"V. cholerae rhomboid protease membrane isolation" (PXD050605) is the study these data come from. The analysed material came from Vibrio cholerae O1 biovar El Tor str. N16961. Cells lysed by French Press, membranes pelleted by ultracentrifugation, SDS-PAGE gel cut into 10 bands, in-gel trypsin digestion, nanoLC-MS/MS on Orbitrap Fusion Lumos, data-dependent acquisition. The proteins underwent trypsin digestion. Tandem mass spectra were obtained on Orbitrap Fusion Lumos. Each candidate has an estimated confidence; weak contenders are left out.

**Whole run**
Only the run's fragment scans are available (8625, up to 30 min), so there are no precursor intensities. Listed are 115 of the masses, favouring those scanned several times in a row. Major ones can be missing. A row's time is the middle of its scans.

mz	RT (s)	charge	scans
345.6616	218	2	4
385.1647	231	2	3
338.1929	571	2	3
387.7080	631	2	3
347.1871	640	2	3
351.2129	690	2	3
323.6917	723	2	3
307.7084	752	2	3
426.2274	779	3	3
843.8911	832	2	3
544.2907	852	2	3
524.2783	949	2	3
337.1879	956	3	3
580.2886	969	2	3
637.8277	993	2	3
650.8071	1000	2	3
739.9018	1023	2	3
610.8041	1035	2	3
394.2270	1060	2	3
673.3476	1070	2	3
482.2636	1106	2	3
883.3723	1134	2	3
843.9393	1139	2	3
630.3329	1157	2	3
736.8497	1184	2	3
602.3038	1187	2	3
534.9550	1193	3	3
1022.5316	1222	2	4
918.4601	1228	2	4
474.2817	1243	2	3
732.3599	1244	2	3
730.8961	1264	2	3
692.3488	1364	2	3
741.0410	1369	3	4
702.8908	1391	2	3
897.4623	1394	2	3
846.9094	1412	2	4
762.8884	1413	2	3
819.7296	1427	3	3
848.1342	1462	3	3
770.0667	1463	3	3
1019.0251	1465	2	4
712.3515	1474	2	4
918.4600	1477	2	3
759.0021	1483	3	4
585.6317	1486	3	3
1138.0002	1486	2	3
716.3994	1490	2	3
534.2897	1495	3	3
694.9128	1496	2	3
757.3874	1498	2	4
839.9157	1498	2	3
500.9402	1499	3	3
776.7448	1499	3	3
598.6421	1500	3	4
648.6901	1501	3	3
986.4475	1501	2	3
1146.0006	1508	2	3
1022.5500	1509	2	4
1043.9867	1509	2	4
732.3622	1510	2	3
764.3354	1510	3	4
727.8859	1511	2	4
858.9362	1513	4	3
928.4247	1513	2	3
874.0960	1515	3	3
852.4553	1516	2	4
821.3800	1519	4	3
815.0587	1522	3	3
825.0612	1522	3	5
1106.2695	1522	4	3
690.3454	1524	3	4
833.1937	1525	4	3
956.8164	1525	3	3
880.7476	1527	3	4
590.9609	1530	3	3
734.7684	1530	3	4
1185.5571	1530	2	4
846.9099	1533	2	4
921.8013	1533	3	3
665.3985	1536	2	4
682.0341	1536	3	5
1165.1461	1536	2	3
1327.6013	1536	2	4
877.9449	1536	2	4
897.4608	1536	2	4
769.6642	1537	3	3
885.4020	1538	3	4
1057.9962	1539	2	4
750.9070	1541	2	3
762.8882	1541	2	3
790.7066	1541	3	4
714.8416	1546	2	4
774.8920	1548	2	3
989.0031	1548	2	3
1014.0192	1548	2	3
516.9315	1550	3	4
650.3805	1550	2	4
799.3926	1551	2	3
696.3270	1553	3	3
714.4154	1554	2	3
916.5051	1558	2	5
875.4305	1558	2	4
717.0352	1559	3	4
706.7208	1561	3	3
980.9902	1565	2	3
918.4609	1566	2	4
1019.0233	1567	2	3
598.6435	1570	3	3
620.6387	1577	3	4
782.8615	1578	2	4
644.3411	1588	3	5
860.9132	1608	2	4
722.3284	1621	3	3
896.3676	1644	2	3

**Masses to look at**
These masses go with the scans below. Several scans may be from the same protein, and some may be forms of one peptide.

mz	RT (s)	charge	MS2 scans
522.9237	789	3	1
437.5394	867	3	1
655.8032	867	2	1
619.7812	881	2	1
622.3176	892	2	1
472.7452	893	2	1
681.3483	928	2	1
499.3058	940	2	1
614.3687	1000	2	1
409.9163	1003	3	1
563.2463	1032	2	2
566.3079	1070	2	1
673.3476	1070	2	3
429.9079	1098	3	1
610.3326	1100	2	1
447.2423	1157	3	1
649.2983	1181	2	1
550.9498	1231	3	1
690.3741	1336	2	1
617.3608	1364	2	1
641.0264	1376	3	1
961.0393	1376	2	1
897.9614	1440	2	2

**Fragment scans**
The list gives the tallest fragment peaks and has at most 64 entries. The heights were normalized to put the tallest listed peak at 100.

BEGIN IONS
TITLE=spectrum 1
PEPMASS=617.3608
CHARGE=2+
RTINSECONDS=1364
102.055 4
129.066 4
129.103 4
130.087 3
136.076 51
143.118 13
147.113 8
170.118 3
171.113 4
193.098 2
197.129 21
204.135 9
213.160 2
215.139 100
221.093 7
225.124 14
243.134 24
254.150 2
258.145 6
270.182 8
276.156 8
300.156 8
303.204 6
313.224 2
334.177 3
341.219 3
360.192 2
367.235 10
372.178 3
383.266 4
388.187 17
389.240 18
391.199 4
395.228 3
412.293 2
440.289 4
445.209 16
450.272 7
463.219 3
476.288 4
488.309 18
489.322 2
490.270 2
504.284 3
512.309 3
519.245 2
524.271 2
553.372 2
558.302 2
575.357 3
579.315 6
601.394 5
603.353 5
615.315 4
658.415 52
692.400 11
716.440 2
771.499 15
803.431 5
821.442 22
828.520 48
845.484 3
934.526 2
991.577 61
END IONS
Top candidate: EIYGLGIVLEK
Confidence: 0.99
Source protein: Uncharacterized protein (VC_1492, Q9KRZ1)
Explained peaks:
| m/z | ion |
|---|---|
| 147.113 | y1 |
| 276.156 | y2 |
| 389.240 | y3 |
| 488.309 | y4 |
| 601.394 | y5 |
| 658.415 | y6 |
| 771.499 | y7 |
| 828.520 | y8 |
| 991.577 | y9 |
| 243.134 | b2 |
| 463.219 | b4 |
| 845.484 | b8 |
| 129.103 | y1-H2O |
| 130.087 | y1-NH3 |
| 258.145 | y2-H2O |
| 225.124 | b2-H2O |
| 388.187 | b3-H2O |
| 445.209 | b4-H2O |
| 615.315 | b6-H2O |
| 102.055 | a1 |
| 215.139 | a2 |
| 143.118 | GL-CO internal |
| 171.113 | GL internal |
| 193.098 | YG-CO internal |
| 213.160 | IV internal |
| 221.093 | YG internal |
| 270.182 | GIV internal |
| 334.177 | IYG internal |
| 341.219 | GLGI internal |
| 383.266 | LGIV internal |
| 391.199 | YGLG internal |
| 136.076 | immonium Y |
Likely interfering peptide: ELGIELEFVGK/2 at m/z 617.34, with y2 204.135, b3 300.156, y3 303.204, y4 450.272, y5 579.315, y6 692.400, y7 821.442, y8 934.526

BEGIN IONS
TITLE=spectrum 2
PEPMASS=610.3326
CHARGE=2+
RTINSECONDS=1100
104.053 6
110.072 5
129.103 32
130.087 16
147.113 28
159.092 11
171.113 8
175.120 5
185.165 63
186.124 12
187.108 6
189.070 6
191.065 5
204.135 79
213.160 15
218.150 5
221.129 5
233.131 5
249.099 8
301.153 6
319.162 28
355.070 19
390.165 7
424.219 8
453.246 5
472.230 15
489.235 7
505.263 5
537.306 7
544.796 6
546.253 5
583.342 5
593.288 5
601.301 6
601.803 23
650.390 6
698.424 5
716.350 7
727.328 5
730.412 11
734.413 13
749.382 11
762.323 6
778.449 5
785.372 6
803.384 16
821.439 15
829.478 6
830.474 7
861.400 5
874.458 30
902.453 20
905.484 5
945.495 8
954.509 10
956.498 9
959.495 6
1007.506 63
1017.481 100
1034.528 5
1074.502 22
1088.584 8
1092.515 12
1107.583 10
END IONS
Top candidate: VIGESPYEVVK
Confidence: 0.90
Source protein: Uncharacterized protein (VC_1492, Q9KRZ1)
Explained peaks:
| m/z | ion |
|---|---|
| 147.113 | y1 |
| 734.413 | y6 |
| 821.439 | y7 |
| 1007.506 | y9 |
| 213.160 | b2 |
| 129.103 | y1-H2O |
| 130.087 | y1-NH3 |
| 185.165 | a2 |
| 390.165 | PYE internal |
| 489.235 | PYEV internal |
Likely interfering peptide: WERPFSVDGK/2 at m/z 610.81, with y2 204.135, y3 319.162, b3 472.230, y5 505.263, b5 716.350, y7 749.382, b6 803.384, b7 902.453, y8 905.484, b8 1017.481, y9 1034.528, b9 1074.502

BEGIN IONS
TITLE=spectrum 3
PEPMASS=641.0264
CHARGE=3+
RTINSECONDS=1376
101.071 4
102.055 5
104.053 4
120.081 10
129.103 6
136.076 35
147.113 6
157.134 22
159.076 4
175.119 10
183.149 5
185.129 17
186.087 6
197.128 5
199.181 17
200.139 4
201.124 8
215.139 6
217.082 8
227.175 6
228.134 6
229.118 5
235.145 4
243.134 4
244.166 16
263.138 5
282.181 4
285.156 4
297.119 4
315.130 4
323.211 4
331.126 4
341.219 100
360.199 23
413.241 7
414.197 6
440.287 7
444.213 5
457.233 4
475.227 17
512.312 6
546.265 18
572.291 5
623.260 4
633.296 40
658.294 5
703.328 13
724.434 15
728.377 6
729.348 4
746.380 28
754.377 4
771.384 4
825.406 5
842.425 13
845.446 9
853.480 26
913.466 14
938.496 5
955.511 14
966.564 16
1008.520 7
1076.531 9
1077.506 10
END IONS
Top candidate: ALLDVTDNIIEGQVVPPK
Confidence: 0.99
Source protein: Uncharacterized protein (VC_1492, Q9KRZ1)
Explained peaks:
| m/z | ion |
|---|---|
| 147.113 | y1 |
| 244.166 | y2 |
| 341.219 | y3 |
| 440.287 | y4 |
| 724.434 | y7 |
| 853.480 | y8 |
| 966.564 | y9 |
| 185.129 | b2 |
| 413.241 | b4 |
| 512.312 | b5 |
| 728.377 | b7 |
| 842.425 | b8 |
| 955.511 | b9 |
| 129.103 | y1-H2O |
| 323.211 | y3-H2O |
| 825.406 | b8-NH3 |
| 157.134 | a2 |
| 285.156 | GQV internal |
| 297.119 | EGQ-H2O internal |
| 315.130 | EGQ internal |
| 331.126 | TDN internal |
| 414.197 | EGQV internal |
| 444.213 | TDNI internal |
| 101.071 | immonium Q |
| 102.055 | immonium E |
Likely interfering peptide: ALMQQMPIYVLSANGQR/3 at m/z 640.67, with y1 175.119, y3 360.199, b5 572.291, b6 703.328, b8 913.466, b9 1076.531

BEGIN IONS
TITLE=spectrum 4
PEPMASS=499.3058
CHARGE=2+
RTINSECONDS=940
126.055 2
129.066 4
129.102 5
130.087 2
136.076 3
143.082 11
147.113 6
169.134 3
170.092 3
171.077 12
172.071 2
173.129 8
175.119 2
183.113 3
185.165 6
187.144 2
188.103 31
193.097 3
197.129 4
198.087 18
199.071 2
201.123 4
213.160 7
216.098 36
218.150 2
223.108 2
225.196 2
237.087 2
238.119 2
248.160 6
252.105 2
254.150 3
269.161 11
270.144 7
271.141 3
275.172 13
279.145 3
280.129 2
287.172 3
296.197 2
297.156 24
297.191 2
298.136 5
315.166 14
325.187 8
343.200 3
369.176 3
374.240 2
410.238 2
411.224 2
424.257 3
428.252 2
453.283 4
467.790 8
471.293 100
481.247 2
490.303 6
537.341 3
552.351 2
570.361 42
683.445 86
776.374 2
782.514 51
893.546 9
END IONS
Top candidate: NTVIVPVGAK
Confidence: 0.99
Source protein: Uncharacterized protein (VC_1492, Q9KRZ1)
Explained peaks:
| m/z | ion |
|---|---|
| 147.113 | y1 |
| 218.150 | y2 |
| 275.172 | y3 |
| 374.240 | y4 |
| 471.293 | y5 |
| 570.361 | y6 |
| 683.445 | y7 |
| 782.514 | y8 |
| 216.098 | b2 |
| 315.166 | b3 |
| 428.252 | b4 |
| 129.102 | y1-H2O |
| 130.087 | y1-NH3 |
| 201.123 | y2-NH3 |
| 198.087 | b2-H2O |
| 199.071 | b2-NH3 |
| 297.156 | b3-H2O |
| 410.238 | b4-H2O |
| 411.224 | b4-NH3 |
| 188.103 | a2 |
| 287.172 | a3 |
| 490.303 | precursor-H2O++ |
| 129.066 | GA internal |
| 169.134 | VP-CO internal |
| 185.165 | VI-CO internal |
| 197.129 | VP internal |
| 213.160 | VI internal |
| 254.150 | PVG internal |
| 296.197 | VPV internal |
| 325.187 | PVGA internal |

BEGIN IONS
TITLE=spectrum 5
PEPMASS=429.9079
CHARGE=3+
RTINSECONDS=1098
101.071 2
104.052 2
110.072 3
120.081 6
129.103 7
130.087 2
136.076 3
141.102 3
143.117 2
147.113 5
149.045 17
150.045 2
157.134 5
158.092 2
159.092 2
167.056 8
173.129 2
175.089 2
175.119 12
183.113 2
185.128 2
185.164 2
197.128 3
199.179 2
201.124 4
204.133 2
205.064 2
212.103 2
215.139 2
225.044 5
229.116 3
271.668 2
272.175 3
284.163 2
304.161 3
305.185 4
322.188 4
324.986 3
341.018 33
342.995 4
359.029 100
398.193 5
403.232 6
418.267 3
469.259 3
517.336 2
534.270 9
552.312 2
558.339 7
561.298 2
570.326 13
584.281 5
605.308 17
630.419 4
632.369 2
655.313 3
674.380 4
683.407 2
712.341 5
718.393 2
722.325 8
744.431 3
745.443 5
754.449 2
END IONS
Top candidate: TGKPSVIAMVER
Confidence: 0.99
Source protein: Uncharacterized protein (VC_1492, Q9KRZ1)
Explained peaks:
| m/z | ion |
|---|---|
| 175.119 | y1 |
| 304.161 | y2 |
| 403.232 | y3 |
| 534.270 | y4 |
| 605.308 | y5 |
| 718.393 | y6 |
| 570.326 | b6 |
| 683.407 | b7 |
| 754.449 | b8 |
| 158.092 | y1-NH3 |
| 552.312 | b6-H2O |
| 104.052 | immonium M |

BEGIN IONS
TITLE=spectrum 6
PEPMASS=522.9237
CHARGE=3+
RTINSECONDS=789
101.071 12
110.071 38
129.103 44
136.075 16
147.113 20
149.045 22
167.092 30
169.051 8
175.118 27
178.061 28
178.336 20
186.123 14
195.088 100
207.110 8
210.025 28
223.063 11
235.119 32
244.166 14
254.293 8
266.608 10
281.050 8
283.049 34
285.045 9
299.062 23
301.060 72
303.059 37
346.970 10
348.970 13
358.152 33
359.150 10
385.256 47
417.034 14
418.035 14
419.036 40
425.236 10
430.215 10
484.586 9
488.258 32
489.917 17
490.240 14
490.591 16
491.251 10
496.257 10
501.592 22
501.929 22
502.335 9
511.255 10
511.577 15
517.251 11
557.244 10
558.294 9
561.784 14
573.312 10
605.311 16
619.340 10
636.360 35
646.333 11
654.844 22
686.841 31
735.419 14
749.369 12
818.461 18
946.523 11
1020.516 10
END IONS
Top candidate: GHYAQQM[Oxidation]VNHPLR
Confidence: 0.99
Source protein: Uncharacterized protein (VC_1492, Q9KRZ1)
Explained peaks:
| m/z | ion |
|---|---|
| 175.118 | y1 |
| 385.256 | y3 |
| 636.360 | y5 |
| 735.419 | y6 |
| 605.311 | y10++ |
| 686.841 | y11++ |
| 195.088 | b2 |
| 358.152 | b3 |
| 557.244 | b5 |
| 619.340 | y5-NH3 |
| 818.461 | y7-CH4SO |
| 946.523 | y8-CH4SO |
| 573.312 | y10-CH4SO++ |
| 654.844 | y11-CH4SO++ |
| 167.092 | a2 |
| 501.592 | precursor-CH4SO+++ |
| 517.251 | precursor-NH3+++ |
| 101.071 | immonium Q |
| 110.071 | immonium H |
| 136.075 | immonium Y |
| 501.929 | precursor-CH4SO+++ 13C |

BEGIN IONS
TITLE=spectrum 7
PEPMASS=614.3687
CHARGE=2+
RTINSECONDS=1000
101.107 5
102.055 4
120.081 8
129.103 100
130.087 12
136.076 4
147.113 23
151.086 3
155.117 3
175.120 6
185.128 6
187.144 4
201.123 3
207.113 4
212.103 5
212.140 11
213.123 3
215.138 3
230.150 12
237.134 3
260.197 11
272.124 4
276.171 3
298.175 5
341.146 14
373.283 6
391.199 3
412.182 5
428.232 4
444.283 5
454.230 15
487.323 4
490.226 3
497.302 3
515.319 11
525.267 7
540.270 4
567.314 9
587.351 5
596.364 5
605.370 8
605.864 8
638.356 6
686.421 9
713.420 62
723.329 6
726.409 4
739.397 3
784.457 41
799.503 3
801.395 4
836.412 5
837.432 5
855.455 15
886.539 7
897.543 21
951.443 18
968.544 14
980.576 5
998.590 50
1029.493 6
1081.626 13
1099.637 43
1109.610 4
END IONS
Top candidate: KTTLAPNELIK
Confidence: 0.99
Source protein: Uncharacterized protein (VC_1492, Q9KRZ1)
Explained peaks:
| m/z | ion |
|---|---|
| 147.113 | y1 |
| 260.197 | y2 |
| 373.283 | y3 |
| 713.420 | y6 |
| 784.457 | y7 |
| 897.543 | y8 |
| 998.590 | y9 |
| 1099.637 | y10 |
| 230.150 | b2 |
| 444.283 | b4 |
| 515.319 | b5 |
| 726.409 | b7 |
| 855.455 | b8 |
| 428.232 | b8++ |
| 968.544 | b9 |
| 1081.626 | b10 |
| 129.103 | y1-H2O |
| 130.087 | y1-NH3 |
| 980.576 | y9-H2O |
| 212.140 | b2-H2O |
| 213.123 | b2-NH3 |
| 298.175 | b6-NH3++ |
| 101.107 | a1 |
| 487.323 | a5 |
| 605.370 | precursor-H2O++ |
| 185.128 | LA internal |
| 187.144 | TL-CO internal |
| 212.103 | PN internal |
| 215.138 | TL internal |
| 341.146 | PNE internal |
| 412.182 | APNE internal |
| 454.230 | PNEL internal |
| 567.314 | PNELI internal |
| 102.055 | immonium E |

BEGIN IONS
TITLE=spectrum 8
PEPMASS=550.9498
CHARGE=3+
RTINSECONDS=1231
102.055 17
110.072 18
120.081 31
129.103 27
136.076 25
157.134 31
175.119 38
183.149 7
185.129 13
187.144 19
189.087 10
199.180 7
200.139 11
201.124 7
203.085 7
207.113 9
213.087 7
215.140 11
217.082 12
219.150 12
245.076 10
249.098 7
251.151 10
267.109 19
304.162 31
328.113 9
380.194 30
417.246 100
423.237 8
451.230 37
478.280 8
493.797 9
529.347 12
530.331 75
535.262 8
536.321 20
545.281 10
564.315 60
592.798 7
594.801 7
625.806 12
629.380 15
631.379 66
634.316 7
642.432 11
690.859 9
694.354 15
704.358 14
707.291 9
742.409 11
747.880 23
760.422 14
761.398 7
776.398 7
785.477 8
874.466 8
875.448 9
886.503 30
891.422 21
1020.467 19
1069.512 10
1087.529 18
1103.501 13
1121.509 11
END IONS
Top candidate: ALEHIPDDETLLER
Confidence: 0.99
Source protein: Uncharacterized protein (VC_1492, Q9KRZ1)
Explained peaks:
| m/z | ion |
|---|---|
| 175.119 | y1 |
| 304.162 | y2 |
| 417.246 | y3 |
| 530.331 | y4 |
| 631.379 | y5 |
| 760.422 | y6 |
| 875.448 | y7 |
| 1087.529 | y9 |
| 185.129 | b2 |
| 451.230 | b4 |
| 564.315 | b5 |
| 776.398 | b7 |
| 891.422 | b8 |
| 1020.467 | b9 |
| 1121.509 | b10 |
| 742.409 | y6-H2O |
| 1069.512 | y9-H2O |
| 535.262 | y9-H2O++ |
| 1103.501 | b10-H2O |
| 157.134 | a2 |
| 423.237 | a4 |
| 536.321 | a5 |
| 187.144 | TL-CO internal |
| 213.087 | PD internal |
| 215.140 | TL internal |
| 217.082 | DE-CO internal |
| 245.076 | DE internal |
| 249.098 | EH-H2O internal |
| 251.151 | HI internal |
| 267.109 | EH internal |
| 328.113 | PDD internal |
| 380.194 | LEH internal |
| 102.055 | immonium E |
| 110.072 | immonium H |

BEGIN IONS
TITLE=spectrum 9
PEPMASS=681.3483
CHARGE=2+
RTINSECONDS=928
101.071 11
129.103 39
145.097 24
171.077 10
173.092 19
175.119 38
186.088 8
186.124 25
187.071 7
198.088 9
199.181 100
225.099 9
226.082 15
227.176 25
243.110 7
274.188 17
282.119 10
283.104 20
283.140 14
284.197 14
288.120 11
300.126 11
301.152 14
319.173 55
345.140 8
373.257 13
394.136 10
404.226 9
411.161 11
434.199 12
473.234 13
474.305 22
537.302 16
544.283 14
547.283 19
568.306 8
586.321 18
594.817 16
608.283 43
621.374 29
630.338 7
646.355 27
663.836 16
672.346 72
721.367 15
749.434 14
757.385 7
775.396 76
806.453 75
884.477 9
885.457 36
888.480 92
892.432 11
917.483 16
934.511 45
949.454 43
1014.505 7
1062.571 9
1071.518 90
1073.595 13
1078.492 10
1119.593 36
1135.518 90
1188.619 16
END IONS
Top candidate: IIGEGGNLGM[Oxidation]TQR
Confidence: 0.95
Source protein: Uncharacterized protein (VC_1492, Q9KRZ1)
Explained peaks:
| m/z | ion |
|---|---|
| 175.119 | y1 |
| 404.226 | y3 |
| 608.283 | y5 |
| 721.367 | y6 |
| 892.432 | y8 |
| 949.454 | y9 |
| 1078.492 | y10 |
| 1135.518 | y11 |
| 227.176 | b2 |
| 284.197 | b3 |
| 544.283 | y5-CH4SO |
| 885.457 | y9-CH4SO |
| 1071.518 | y11-CH4SO |
| 199.181 | a2 |
| 672.346 | precursor-H2O++ |
| 101.071 | immonium Q |
Likely interfering peptide: TADGKIEVLDGSR/2 at m/z 680.86, with b2 173.092, b3 288.120, y3 319.173, b4 345.140, y4 434.199, b5 473.234, y5 547.283, b6 586.321, y6 646.355, y7 775.396, y8 888.480, y10 1073.595, y11 1188.619

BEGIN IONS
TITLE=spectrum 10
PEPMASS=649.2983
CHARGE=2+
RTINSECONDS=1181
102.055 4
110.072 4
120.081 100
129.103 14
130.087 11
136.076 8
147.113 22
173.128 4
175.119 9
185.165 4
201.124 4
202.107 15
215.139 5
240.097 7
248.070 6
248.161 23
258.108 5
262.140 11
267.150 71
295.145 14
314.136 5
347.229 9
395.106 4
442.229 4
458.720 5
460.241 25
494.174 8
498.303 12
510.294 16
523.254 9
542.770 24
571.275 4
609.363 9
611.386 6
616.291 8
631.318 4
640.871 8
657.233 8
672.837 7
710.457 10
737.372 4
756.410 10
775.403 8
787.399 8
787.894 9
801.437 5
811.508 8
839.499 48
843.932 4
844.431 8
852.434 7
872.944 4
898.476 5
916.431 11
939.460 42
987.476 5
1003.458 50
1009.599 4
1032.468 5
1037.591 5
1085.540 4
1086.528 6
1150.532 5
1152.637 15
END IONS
Top candidate: FFSC[Carbamidomethyl]M[Oxidation]VYVTK
Confidence: 0.99
Source protein: Uncharacterized protein (VC_1492, Q9KRZ1)
Explained peaks:
| m/z | ion |
|---|---|
| 147.113 | y1 |
| 248.161 | y2 |
| 347.229 | y3 |
| 510.294 | y4 |
| 609.363 | y5 |
| 916.431 | y7 |
| 458.720 | y7++ |
| 1003.458 | y8 |
| 1150.532 | y9 |
| 295.145 | b2 |
| 129.103 | y1-H2O |
| 130.087 | y1-NH3 |
| 852.434 | y7-CH4SO |
| 939.460 | y8-CH4SO |
| 1086.528 | y9-CH4SO |
| 267.150 | a2 |
| 173.128 | VT-CO internal |
| 201.124 | VT internal |
| 248.070 | SC[Carbamidomethyl] internal |
| 395.106 | SC[Carbamidomethyl]M[Oxidation] internal |
| 494.174 | SC[Carbamidomethyl]M[Oxidation]V internal |
| 120.081 | immonium F |
| 136.076 | immonium Y |
Likely interfering peptide: RLIDIVEPTDK/2 at m/z 649.87, with y2 262.140, y4 460.241, b4 498.303, b5 611.386, b6 710.457, y7 801.437, b7 839.499, b10 1152.637

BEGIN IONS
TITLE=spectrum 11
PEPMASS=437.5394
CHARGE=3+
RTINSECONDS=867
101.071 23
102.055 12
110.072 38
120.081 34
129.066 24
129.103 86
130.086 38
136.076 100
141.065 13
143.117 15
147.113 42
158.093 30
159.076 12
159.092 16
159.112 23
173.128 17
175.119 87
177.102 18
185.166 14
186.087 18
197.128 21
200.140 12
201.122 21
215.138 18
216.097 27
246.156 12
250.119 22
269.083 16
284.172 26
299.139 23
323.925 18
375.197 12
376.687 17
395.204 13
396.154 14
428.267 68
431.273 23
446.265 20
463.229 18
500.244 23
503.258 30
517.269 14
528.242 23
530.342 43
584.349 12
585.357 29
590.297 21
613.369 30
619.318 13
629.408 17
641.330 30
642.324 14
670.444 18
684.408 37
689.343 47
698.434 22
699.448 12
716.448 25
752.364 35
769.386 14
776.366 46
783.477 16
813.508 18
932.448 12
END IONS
Top candidate: TNYYQLDEHK
Confidence: 0.99
Source protein: Uncharacterized protein (VC_1492, Q9KRZ1)
Explained peaks:
| m/z | ion |
|---|---|
| 147.113 | y1 |
| 284.172 | y2 |
| 528.242 | y4 |
| 641.330 | y5 |
| 769.386 | y6 |
| 932.448 | y7 |
| 216.097 | b2 |
| 129.103 | y1-H2O |
| 130.086 | y1-NH3 |
| 395.204 | y3-H2O |
| 752.364 | y6-NH3 |
| 376.687 | y6-NH3++ |
| 101.071 | immonium Q |
| 102.055 | immonium E |
| 110.072 | immonium H |
| 136.076 | immonium Y |

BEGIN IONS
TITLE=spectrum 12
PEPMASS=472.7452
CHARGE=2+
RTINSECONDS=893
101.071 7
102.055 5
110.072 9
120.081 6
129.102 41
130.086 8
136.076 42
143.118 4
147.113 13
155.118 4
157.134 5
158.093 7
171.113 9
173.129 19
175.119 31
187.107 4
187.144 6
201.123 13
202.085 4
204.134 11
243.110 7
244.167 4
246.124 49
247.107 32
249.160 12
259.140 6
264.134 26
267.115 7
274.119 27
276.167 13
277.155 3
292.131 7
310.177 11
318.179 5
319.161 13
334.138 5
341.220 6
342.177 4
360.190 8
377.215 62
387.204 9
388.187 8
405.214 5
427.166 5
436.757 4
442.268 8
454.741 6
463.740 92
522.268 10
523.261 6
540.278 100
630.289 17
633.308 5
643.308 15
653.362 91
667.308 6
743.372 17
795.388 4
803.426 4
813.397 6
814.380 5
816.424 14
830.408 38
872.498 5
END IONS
Top candidate: QYLYTTR
Confidence: 0.99
Source protein: Uncharacterized protein (VC_1492, Q9KRZ1)
Explained peaks:
| m/z | ion |
|---|---|
| 175.119 | y1 |
| 276.167 | y2 |
| 377.215 | y3 |
| 540.278 | y4 |
| 653.362 | y5 |
| 816.424 | y6 |
| 292.131 | b2 |
| 405.214 | b3 |
| 158.093 | y1-NH3 |
| 259.140 | y2-NH3 |
| 360.190 | y3-NH3 |
| 522.268 | y4-H2O |
| 318.179 | y5-H2O++ |
| 274.119 | b2-H2O |
| 387.204 | b3-H2O |
| 388.187 | b3-NH3 |
| 101.071 | a1 |
| 264.134 | a2 |
| 463.740 | precursor-H2O++ |
| 249.160 | YL-CO internal |
| 277.155 | YL internal |
| 136.076 | immonium Y |

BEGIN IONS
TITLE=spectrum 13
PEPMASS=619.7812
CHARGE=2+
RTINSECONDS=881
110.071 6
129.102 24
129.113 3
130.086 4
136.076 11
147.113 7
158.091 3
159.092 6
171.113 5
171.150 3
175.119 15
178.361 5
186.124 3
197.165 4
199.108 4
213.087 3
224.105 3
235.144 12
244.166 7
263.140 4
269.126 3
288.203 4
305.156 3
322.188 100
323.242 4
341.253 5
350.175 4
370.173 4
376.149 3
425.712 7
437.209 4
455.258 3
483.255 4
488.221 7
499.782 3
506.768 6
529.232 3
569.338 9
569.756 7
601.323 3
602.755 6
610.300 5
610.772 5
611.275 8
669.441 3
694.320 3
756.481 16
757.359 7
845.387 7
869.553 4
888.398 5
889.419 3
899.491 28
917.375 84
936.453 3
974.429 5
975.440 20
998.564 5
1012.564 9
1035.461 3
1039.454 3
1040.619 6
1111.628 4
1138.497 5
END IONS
Top candidate: WSDRQEDFR
Confidence: 0.98
Source protein: Uncharacterized protein (VC_1492, Q9KRZ1)
Explained peaks:
| m/z | ion |
|---|---|
| 175.119 | y1 |
| 322.188 | y2 |
| 694.320 | y5 |
| 425.712 | y6++ |
| 917.375 | b7 |
| 158.091 | y1-NH3 |
| 610.772 | precursor-H2O++ |
| 129.113 | immonium R |
| 159.092 | immonium W |

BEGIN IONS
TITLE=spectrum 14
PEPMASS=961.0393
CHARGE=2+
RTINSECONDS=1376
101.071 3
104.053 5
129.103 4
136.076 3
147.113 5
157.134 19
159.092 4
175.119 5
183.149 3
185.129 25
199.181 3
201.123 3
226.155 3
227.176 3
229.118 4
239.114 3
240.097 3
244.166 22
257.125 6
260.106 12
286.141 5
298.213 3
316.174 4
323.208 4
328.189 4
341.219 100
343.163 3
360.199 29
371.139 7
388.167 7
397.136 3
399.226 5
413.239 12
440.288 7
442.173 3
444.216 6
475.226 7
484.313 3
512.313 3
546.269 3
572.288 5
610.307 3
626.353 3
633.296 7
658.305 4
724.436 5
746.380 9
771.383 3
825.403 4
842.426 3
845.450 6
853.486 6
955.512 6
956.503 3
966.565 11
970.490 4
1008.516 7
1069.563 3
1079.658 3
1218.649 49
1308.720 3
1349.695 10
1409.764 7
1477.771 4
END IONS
The same neutral mass as scan 3, in a different charge state and at about the same time. The peaks in common include that scan's b9, y1, y2, y3, y4, y7, y8 and y9.
Top candidate: ALLDVTDNIIEGQVVPPK
Confidence: 0.99
Source protein: Uncharacterized protein (VC_1492, Q9KRZ1)
Explained peaks:
| m/z | ion |
|---|---|
| 147.113 | y1 |
| 244.166 | y2 |
| 341.219 | y3 |
| 440.288 | y4 |
| 724.436 | y7 |
| 853.486 | y8 |
| 966.565 | y9 |
| 1079.658 | y10 |
| 1308.720 | y12 |
| 1409.764 | y13 |
| 185.129 | b2 |
| 298.213 | b3 |
| 413.239 | b4 |
| 512.313 | b5 |
| 842.426 | b8 |
| 955.512 | b9 |
| 129.103 | y1-H2O |
| 226.155 | y2-H2O |
| 323.208 | y3-H2O |
| 825.403 | b8-NH3 |
| 157.134 | a2 |
| 484.313 | a5 |
| 199.181 | LL-CO internal |
| 201.123 | VT internal |
| 227.176 | LL internal |
| 229.118 | LD internal |
| 328.189 | LDV internal |
| 343.163 | DNI internal |
| 101.071 | immonium Q |

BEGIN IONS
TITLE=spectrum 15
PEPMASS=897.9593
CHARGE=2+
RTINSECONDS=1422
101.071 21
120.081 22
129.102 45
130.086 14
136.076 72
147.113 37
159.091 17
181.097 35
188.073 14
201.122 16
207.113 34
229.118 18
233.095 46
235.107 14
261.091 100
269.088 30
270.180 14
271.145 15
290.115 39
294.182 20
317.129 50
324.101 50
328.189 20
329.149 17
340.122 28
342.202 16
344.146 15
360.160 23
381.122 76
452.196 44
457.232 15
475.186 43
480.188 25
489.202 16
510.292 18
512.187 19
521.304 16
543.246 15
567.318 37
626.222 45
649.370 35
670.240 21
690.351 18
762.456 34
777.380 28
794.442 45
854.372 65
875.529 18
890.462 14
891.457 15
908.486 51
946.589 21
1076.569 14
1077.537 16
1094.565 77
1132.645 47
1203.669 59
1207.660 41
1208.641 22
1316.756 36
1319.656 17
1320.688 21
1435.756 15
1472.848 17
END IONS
Top candidate: MEVDLLWNGGIGTYVK
Confidence: 0.99
Source protein: Uncharacterized protein (VC_1492, Q9KRZ1)
Explained peaks:
| m/z | ion |
|---|---|
| 147.113 | y1 |
| 510.292 | y4 |
| 567.318 | y5 |
| 794.442 | y8 |
| 908.486 | y9 |
| 1094.565 | y10 |
| 1207.660 | y11 |
| 1435.756 | y13 |
| 261.091 | b2 |
| 360.160 | b3 |
| 475.186 | b4 |
| 129.102 | y1-H2O |
| 130.086 | y1-NH3 |
| 891.457 | y9-NH3 |
| 1077.537 | y10-NH3 |
| 233.095 | a2 |
| 328.189 | VDL internal |
| 342.202 | DLL internal |
| 344.146 | EVD internal |
| 457.232 | EVDL internal |
| 136.076 | immonium Y |
| 159.091 | immonium W |
Likely interfering peptide: YC[Carbamidomethyl]GVIAGEAILGANIFK/2 at m/z 898.47, with y2 294.182, b2 324.101, b3 381.122, y6 649.370, y7 762.456, y11 1132.645, y12 1203.669, y13 1316.756, y15 1472.848

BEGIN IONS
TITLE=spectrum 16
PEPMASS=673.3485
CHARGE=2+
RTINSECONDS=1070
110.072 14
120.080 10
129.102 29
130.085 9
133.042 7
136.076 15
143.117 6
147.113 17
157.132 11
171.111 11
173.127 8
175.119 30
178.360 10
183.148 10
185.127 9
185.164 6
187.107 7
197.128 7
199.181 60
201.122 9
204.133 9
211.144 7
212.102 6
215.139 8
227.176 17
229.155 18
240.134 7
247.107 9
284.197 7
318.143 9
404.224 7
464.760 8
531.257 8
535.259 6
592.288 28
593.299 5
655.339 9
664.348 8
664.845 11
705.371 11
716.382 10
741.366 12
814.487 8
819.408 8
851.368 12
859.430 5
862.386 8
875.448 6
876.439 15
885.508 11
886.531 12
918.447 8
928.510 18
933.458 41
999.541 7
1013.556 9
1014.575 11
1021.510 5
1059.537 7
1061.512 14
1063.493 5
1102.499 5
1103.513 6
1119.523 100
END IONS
Against scan 9, the neutral mass is about 16.00 Da lighter. Recurring here: that scan's b2, b3, y1 and y3. Moved by the same mass: that scan's y5 to 592.288, y6 to 705.371, y8 to 876.439, y9 to 933.458, y11 to 1119.523.
Top candidate: IIGEGGNLGMTQR
Confidence: 0.99
Source protein: Uncharacterized protein (VC_1492, Q9KRZ1)
Explained peaks:
| m/z | ion |
|---|---|
| 175.119 | y1 |
| 404.224 | y3 |
| 592.288 | y5 |
| 705.371 | y6 |
| 819.408 | y7 |
| 876.439 | y8 |
| 933.458 | y9 |
| 1119.523 | y11 |
| 227.176 | b2 |
| 284.197 | b3 |
| 1102.499 | y11-NH3 |
| 199.181 | a2 |
| 664.348 | precursor-H2O++ |
| 143.117 | IG-CO internal |
| 171.111 | IG internal |
| 664.845 | precursor-H2O++ 13C |

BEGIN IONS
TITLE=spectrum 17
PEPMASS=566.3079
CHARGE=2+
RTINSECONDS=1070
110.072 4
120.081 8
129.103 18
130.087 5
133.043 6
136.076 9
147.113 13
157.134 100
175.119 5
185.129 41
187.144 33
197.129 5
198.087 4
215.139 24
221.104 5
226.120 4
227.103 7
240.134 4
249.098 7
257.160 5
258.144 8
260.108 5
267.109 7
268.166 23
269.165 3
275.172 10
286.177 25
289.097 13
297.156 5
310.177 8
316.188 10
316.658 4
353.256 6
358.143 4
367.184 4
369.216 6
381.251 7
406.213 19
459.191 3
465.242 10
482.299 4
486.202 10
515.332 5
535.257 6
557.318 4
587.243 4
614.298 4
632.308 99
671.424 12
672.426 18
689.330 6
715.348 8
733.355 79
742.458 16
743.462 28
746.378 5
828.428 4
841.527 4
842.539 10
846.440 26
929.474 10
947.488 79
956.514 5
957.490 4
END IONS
Top candidate: AITLTPEMQK
Confidence: 0.99
Source protein: Uncharacterized protein (VC_1492, Q9KRZ1)
Explained peaks:
| m/z | ion |
|---|---|
| 147.113 | y1 |
| 275.172 | y2 |
| 406.213 | y3 |
| 535.257 | y4 |
| 632.308 | y5 |
| 316.658 | y5++ |
| 733.355 | y6 |
| 367.184 | y6++ |
| 846.440 | y7 |
| 947.488 | y8 |
| 185.129 | b2 |
| 286.177 | b3 |
| 129.103 | y1-H2O |
| 130.087 | y1-NH3 |
| 257.160 | y2-H2O |
| 258.144 | y2-NH3 |
| 614.298 | y5-H2O |
| 715.348 | y6-H2O |
| 828.428 | y7-H2O |
| 929.474 | y8-H2O |
| 465.242 | y8-H2O++ |
| 268.166 | b3-H2O |
| 381.251 | b4-H2O |
| 482.299 | b5-H2O |
| 157.134 | a2 |
| 187.144 | IT-CO internal |
| 197.129 | IT-H2O internal |
| 215.139 | IT internal |
| 227.103 | PE internal |
| 260.108 | MQ internal |
| 316.188 | TLT internal |
| 358.143 | PEM internal |
| 459.191 | TPEM internal |
| 486.202 | PEMQ internal |

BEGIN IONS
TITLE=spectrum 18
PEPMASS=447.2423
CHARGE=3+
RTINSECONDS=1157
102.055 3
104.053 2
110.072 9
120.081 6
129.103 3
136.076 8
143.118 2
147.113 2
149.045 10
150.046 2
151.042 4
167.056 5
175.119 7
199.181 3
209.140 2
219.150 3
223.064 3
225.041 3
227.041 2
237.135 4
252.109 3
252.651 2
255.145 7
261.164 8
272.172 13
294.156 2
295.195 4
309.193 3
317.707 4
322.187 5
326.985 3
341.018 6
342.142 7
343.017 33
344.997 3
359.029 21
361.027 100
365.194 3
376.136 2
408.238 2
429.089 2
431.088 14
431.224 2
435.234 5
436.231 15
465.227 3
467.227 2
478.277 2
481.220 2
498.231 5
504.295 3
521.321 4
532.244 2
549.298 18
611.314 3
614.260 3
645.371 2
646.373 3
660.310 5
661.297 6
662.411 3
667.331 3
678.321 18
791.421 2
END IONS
Top candidate: ALHNILENYPR
Confidence: 0.99
Source protein: Uncharacterized protein (VC_1492, Q9KRZ1)
Explained peaks:
| m/z | ion |
|---|---|
| 175.119 | y1 |
| 272.172 | y2 |
| 435.234 | y3 |
| 678.321 | y5 |
| 322.187 | b3 |
| 436.231 | b4 |
| 255.145 | y2-NH3 |
| 660.310 | y5-H2O |
| 661.297 | y5-NH3 |
| 645.371 | b6-NH3 |
| 408.238 | a4 |
| 365.194 | LHN internal |
| 478.277 | LHNI internal |
| 102.055 | immonium E |
| 110.072 | immonium H |
| 136.076 | immonium Y |
Likely interfering peptide: HVPM[Oxidation]MLIGVHGE/3 at m/z 445.89, with b2 237.135, y3 342.142, b4 481.220, y5 498.231, y6 611.314

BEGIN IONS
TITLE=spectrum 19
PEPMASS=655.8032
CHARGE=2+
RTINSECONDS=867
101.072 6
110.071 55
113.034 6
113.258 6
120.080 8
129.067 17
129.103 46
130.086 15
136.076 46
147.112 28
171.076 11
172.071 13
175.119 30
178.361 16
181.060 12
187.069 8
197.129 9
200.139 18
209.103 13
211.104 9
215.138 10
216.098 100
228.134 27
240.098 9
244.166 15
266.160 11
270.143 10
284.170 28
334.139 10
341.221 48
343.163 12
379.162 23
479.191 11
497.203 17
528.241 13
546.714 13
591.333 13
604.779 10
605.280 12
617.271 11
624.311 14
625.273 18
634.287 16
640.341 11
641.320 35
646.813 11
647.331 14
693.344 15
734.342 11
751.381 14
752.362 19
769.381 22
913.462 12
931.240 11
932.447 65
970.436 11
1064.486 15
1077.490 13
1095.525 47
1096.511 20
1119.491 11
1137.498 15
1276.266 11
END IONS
The same neutral mass as scan 11, in a different charge state and at about the same time. The peaks in common include that scan's b2, y1, y2, y4, y5, y6 and y7.
Top candidate: TNYYQLDEHK
Confidence: 0.99
Source protein: Uncharacterized protein (VC_1492, Q9KRZ1)
Explained peaks:
| m/z | ion |
|---|---|
| 147.112 | y1 |
| 284.170 | y2 |
| 528.241 | y4 |
| 641.320 | y5 |
| 769.381 | y6 |
| 932.447 | y7 |
| 1095.525 | y8 |
| 605.280 | y9++ |
| 216.098 | b2 |
| 379.162 | b3 |
| 129.103 | y1-H2O |
| 130.086 | y1-NH3 |
| 266.160 | y2-H2O |
| 751.381 | y6-H2O |
| 752.362 | y6-NH3 |
| 1077.490 | y8-H2O |
| 101.072 | immonium Q |
| 110.071 | immonium H |
| 136.076 | immonium Y |

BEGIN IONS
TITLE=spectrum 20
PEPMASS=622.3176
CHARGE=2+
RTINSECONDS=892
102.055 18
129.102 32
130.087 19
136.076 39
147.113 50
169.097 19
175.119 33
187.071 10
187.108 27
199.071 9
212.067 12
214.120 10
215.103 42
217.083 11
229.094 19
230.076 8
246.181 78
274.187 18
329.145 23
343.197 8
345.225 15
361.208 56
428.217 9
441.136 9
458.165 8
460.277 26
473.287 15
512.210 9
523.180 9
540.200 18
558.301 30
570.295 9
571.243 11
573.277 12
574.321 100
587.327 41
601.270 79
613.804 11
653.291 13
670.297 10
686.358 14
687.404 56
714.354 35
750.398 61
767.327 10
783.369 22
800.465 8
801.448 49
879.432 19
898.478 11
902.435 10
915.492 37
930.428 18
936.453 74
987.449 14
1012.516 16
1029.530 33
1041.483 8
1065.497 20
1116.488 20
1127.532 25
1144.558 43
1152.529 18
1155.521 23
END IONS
Top candidate: VDNNNINVDVK
Confidence: 0.99
Source protein: Uncharacterized protein (VC_1492, Q9KRZ1)
Explained peaks:
| m/z | ion |
|---|---|
| 147.113 | y1 |
| 246.181 | y2 |
| 361.208 | y3 |
| 460.277 | y4 |
| 574.321 | y5 |
| 687.404 | y6 |
| 801.448 | y7 |
| 915.492 | y8 |
| 1029.530 | y9 |
| 1144.558 | y10 |
| 215.103 | b2 |
| 329.145 | b3 |
| 129.102 | y1-H2O |
| 130.087 | y1-NH3 |
| 343.197 | y3-H2O |
| 1012.516 | y9-NH3 |
| 1127.532 | y10-NH3 |
| 540.200 | b5-NH3 |
| 653.291 | b6-NH3 |
| 767.327 | b7-NH3 |
| 187.108 | a2 |
| 613.804 | precursor-NH3++ |
| 214.120 | NV internal |
| 229.094 | NN internal |
| 230.076 | DN internal |
| 428.217 | NVDV internal |
| 458.165 | DNNN internal |
Likely interfering peptide: SRGNGELSEGEYNQAVR/3 at m/z 622.63, with y1 175.119, y2 274.187, y3 345.225, y5 587.327, b6 601.270, b7 714.354, y7 879.432, b9 930.428, y8 936.453, b10 987.449, y9 1065.497, b11 1116.488, y10 1152.529

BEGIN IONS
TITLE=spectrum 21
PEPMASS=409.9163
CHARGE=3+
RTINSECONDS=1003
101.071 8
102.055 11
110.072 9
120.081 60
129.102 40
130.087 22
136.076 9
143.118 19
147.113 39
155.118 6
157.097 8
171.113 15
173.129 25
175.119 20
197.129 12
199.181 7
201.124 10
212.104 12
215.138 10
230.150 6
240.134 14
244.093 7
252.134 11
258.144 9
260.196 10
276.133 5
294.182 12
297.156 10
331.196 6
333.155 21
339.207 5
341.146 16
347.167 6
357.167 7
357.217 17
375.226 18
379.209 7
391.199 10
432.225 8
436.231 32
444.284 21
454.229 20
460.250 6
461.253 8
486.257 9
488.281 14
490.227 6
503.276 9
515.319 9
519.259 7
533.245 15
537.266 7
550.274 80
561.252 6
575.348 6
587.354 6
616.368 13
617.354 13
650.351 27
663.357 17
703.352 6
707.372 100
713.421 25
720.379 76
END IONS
The same neutral mass as scan 7, at another charge and at about the same time. Shared peaks include scan 7's b2, b4, b5, y1, y2 and y6.
Top candidate: KTTLAPNELIK
Confidence: 0.99
Source protein: Uncharacterized protein (VC_1492, Q9KRZ1)
Explained peaks:
| m/z | ion |
|---|---|
| 147.113 | y1 |
| 260.196 | y2 |
| 616.368 | y5 |
| 713.421 | y6 |
| 357.217 | y6++ |
| 230.150 | b2 |
| 331.196 | b3 |
| 444.284 | b4 |
| 515.319 | b5 |
| 129.102 | y1-H2O |
| 130.087 | y1-NH3 |
| 157.097 | b3-H2O++ |
| 102.055 | immonium E |
Likely interfering peptide: VGINGFGR/2 at m/z 410.23, with y1 175.119, y3 379.209, y4 436.231, y5 550.274, y6 663.357, y7 720.379

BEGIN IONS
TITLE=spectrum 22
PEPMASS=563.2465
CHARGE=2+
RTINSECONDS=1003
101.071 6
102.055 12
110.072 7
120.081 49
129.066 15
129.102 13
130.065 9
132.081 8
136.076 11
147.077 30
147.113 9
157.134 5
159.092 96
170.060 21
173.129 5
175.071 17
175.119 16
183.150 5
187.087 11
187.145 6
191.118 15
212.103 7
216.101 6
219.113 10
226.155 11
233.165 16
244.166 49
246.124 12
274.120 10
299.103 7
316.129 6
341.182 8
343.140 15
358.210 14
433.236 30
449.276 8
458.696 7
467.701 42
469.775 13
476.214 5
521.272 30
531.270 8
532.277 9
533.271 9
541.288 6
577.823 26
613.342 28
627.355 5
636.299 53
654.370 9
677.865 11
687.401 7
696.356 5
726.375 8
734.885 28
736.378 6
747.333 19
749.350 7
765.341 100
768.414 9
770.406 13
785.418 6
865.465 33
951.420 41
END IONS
Top candidate: SSWEDYNPK
Confidence: 0.99
Source protein: Uncharacterized protein (VC_1492, Q9KRZ1)
Explained peaks:
| m/z | ion |
|---|---|
| 147.113 | y1 |
| 244.166 | y2 |
| 358.210 | y3 |
| 521.272 | y4 |
| 636.299 | y5 |
| 765.341 | y6 |
| 951.420 | y7 |
| 476.214 | y7++ |
| 175.071 | b2 |
| 129.102 | y1-H2O |
| 226.155 | y2-H2O |
| 341.182 | y3-NH3 |
| 747.333 | y6-H2O |
| 467.701 | y7-NH3++ |
| 343.140 | b3-H2O |
| 147.077 | a2 |
| 212.103 | NP internal |
| 246.124 | SW-CO internal |
| 274.120 | SW internal |
| 316.129 | WE internal |
| 102.055 | immonium E |
| 136.076 | immonium Y |
| 159.092 | immonium W |
Likely interfering peptide: FLPNLQTHR/2 at m/z 563.31, with y1 175.119, y4 541.288, y5 654.370, y6 768.414, y7 865.465

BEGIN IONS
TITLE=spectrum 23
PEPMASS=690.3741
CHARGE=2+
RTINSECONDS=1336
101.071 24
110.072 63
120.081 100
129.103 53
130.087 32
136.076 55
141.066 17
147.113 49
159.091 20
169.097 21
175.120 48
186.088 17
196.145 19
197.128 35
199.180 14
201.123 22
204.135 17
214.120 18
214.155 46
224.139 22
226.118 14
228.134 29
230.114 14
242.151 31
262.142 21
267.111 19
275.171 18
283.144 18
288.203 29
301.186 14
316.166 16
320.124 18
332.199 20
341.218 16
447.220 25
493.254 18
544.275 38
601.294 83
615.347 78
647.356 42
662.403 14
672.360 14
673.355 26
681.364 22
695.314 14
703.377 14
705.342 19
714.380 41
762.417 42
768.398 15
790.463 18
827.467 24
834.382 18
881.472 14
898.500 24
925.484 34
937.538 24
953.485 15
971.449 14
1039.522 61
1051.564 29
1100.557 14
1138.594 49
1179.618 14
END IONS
Top candidate: QLVNYFPTELR
Confidence: 0.90
Source protein: Uncharacterized protein (VC_1492, Q9KRZ1)
Explained peaks:
| m/z | ion |
|---|---|
| 175.120 | y1 |
| 288.203 | y2 |
| 615.347 | y5 |
| 762.417 | y6 |
| 925.484 | y7 |
| 1039.522 | y8 |
| 1138.594 | y9 |
| 242.151 | b2 |
| 341.218 | b3 |
| 224.139 | b2-H2O |
| 601.294 | b5-NH3 |
| 101.071 | a1 |
| 214.155 | a2 |
| 681.364 | precursor-H2O++ |
| 214.120 | VN internal |
| 120.081 | immonium F |
| 136.076 | immonium Y |

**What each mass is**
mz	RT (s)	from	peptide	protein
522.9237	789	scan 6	GHYAQQM[Oxidation]VNHPLR	Uncharacterized protein (Q9KRZ1)
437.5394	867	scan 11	TNYYQLDEHK	Uncharacterized protein (Q9KRZ1)
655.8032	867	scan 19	TNYYQLDEHK	Uncharacterized protein (Q9KRZ1)
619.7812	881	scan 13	WSDRQEDFR	Uncharacterized protein (Q9KRZ1)
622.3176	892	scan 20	VDNNNINVDVK	Uncharacterized protein (Q9KRZ1)
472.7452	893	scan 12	QYLYTTR	Uncharacterized protein (Q9KRZ1)
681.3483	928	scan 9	IIGEGGNLGM[Oxidation]TQR	Uncharacterized protein (Q9KRZ1)
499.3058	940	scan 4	NTVIVPVGAK	Uncharacterized protein (Q9KRZ1)
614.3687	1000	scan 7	KTTLAPNELIK	Uncharacterized protein (Q9KRZ1)
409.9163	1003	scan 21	KTTLAPNELIK	Uncharacterized protein (Q9KRZ1)
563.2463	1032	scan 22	SSWEDYNPK	Uncharacterized protein (Q9KRZ1)
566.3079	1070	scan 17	AITLTPEMQK	Uncharacterized protein (Q9KRZ1)
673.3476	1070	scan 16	IIGEGGNLGMTQR	Uncharacterized protein (Q9KRZ1)
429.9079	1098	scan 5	TGKPSVIAMVER	Uncharacterized protein (Q9KRZ1)
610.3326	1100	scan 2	VIGESPYEVVK	Uncharacterized protein (Q9KRZ1)
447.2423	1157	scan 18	ALHNILENYPR	Uncharacterized protein (Q9KRZ1)
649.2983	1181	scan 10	FFSC[Carbamidomethyl]M[Oxidation]VYVTK	Uncharacterized protein (Q9KRZ1)
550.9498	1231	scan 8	ALEHIPDDETLLER	Uncharacterized protein (Q9KRZ1)
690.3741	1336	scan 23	QLVNYFPTELR	Uncharacterized protein (Q9KRZ1)
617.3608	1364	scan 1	EIYGLGIVLEK	Uncharacterized protein (Q9KRZ1)
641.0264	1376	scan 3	ALLDVTDNIIEGQVVPPK	Uncharacterized protein (Q9KRZ1)
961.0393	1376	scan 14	ALLDVTDNIIEGQVVPPK	Uncharacterized protein (Q9KRZ1)
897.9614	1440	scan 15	MEVDLLWNGGIGTYVK	Uncharacterized protein (Q9KRZ1)

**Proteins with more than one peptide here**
- Scans 1, 2, 3, 4, 5, 6, 7, 8, 9, 10, 11, 12, 13, 14, 15, 16, 17, 18, 19, 20, 21, 22 and 23: 19 peptides of Uncharacterized protein (VC_1492, Q9KRZ1). These scans cover residues 365-375, 414-423, 468-478, 592-602, 754-763, 814-822, 836-845, 853-859, 876-893, 1033-1041, 1056-1065, 1071-1081, 1086-1101, 1129-1141, 1247-1260, 1301-1324, 1368-1378 and 1414-1425 of its 1613 residues.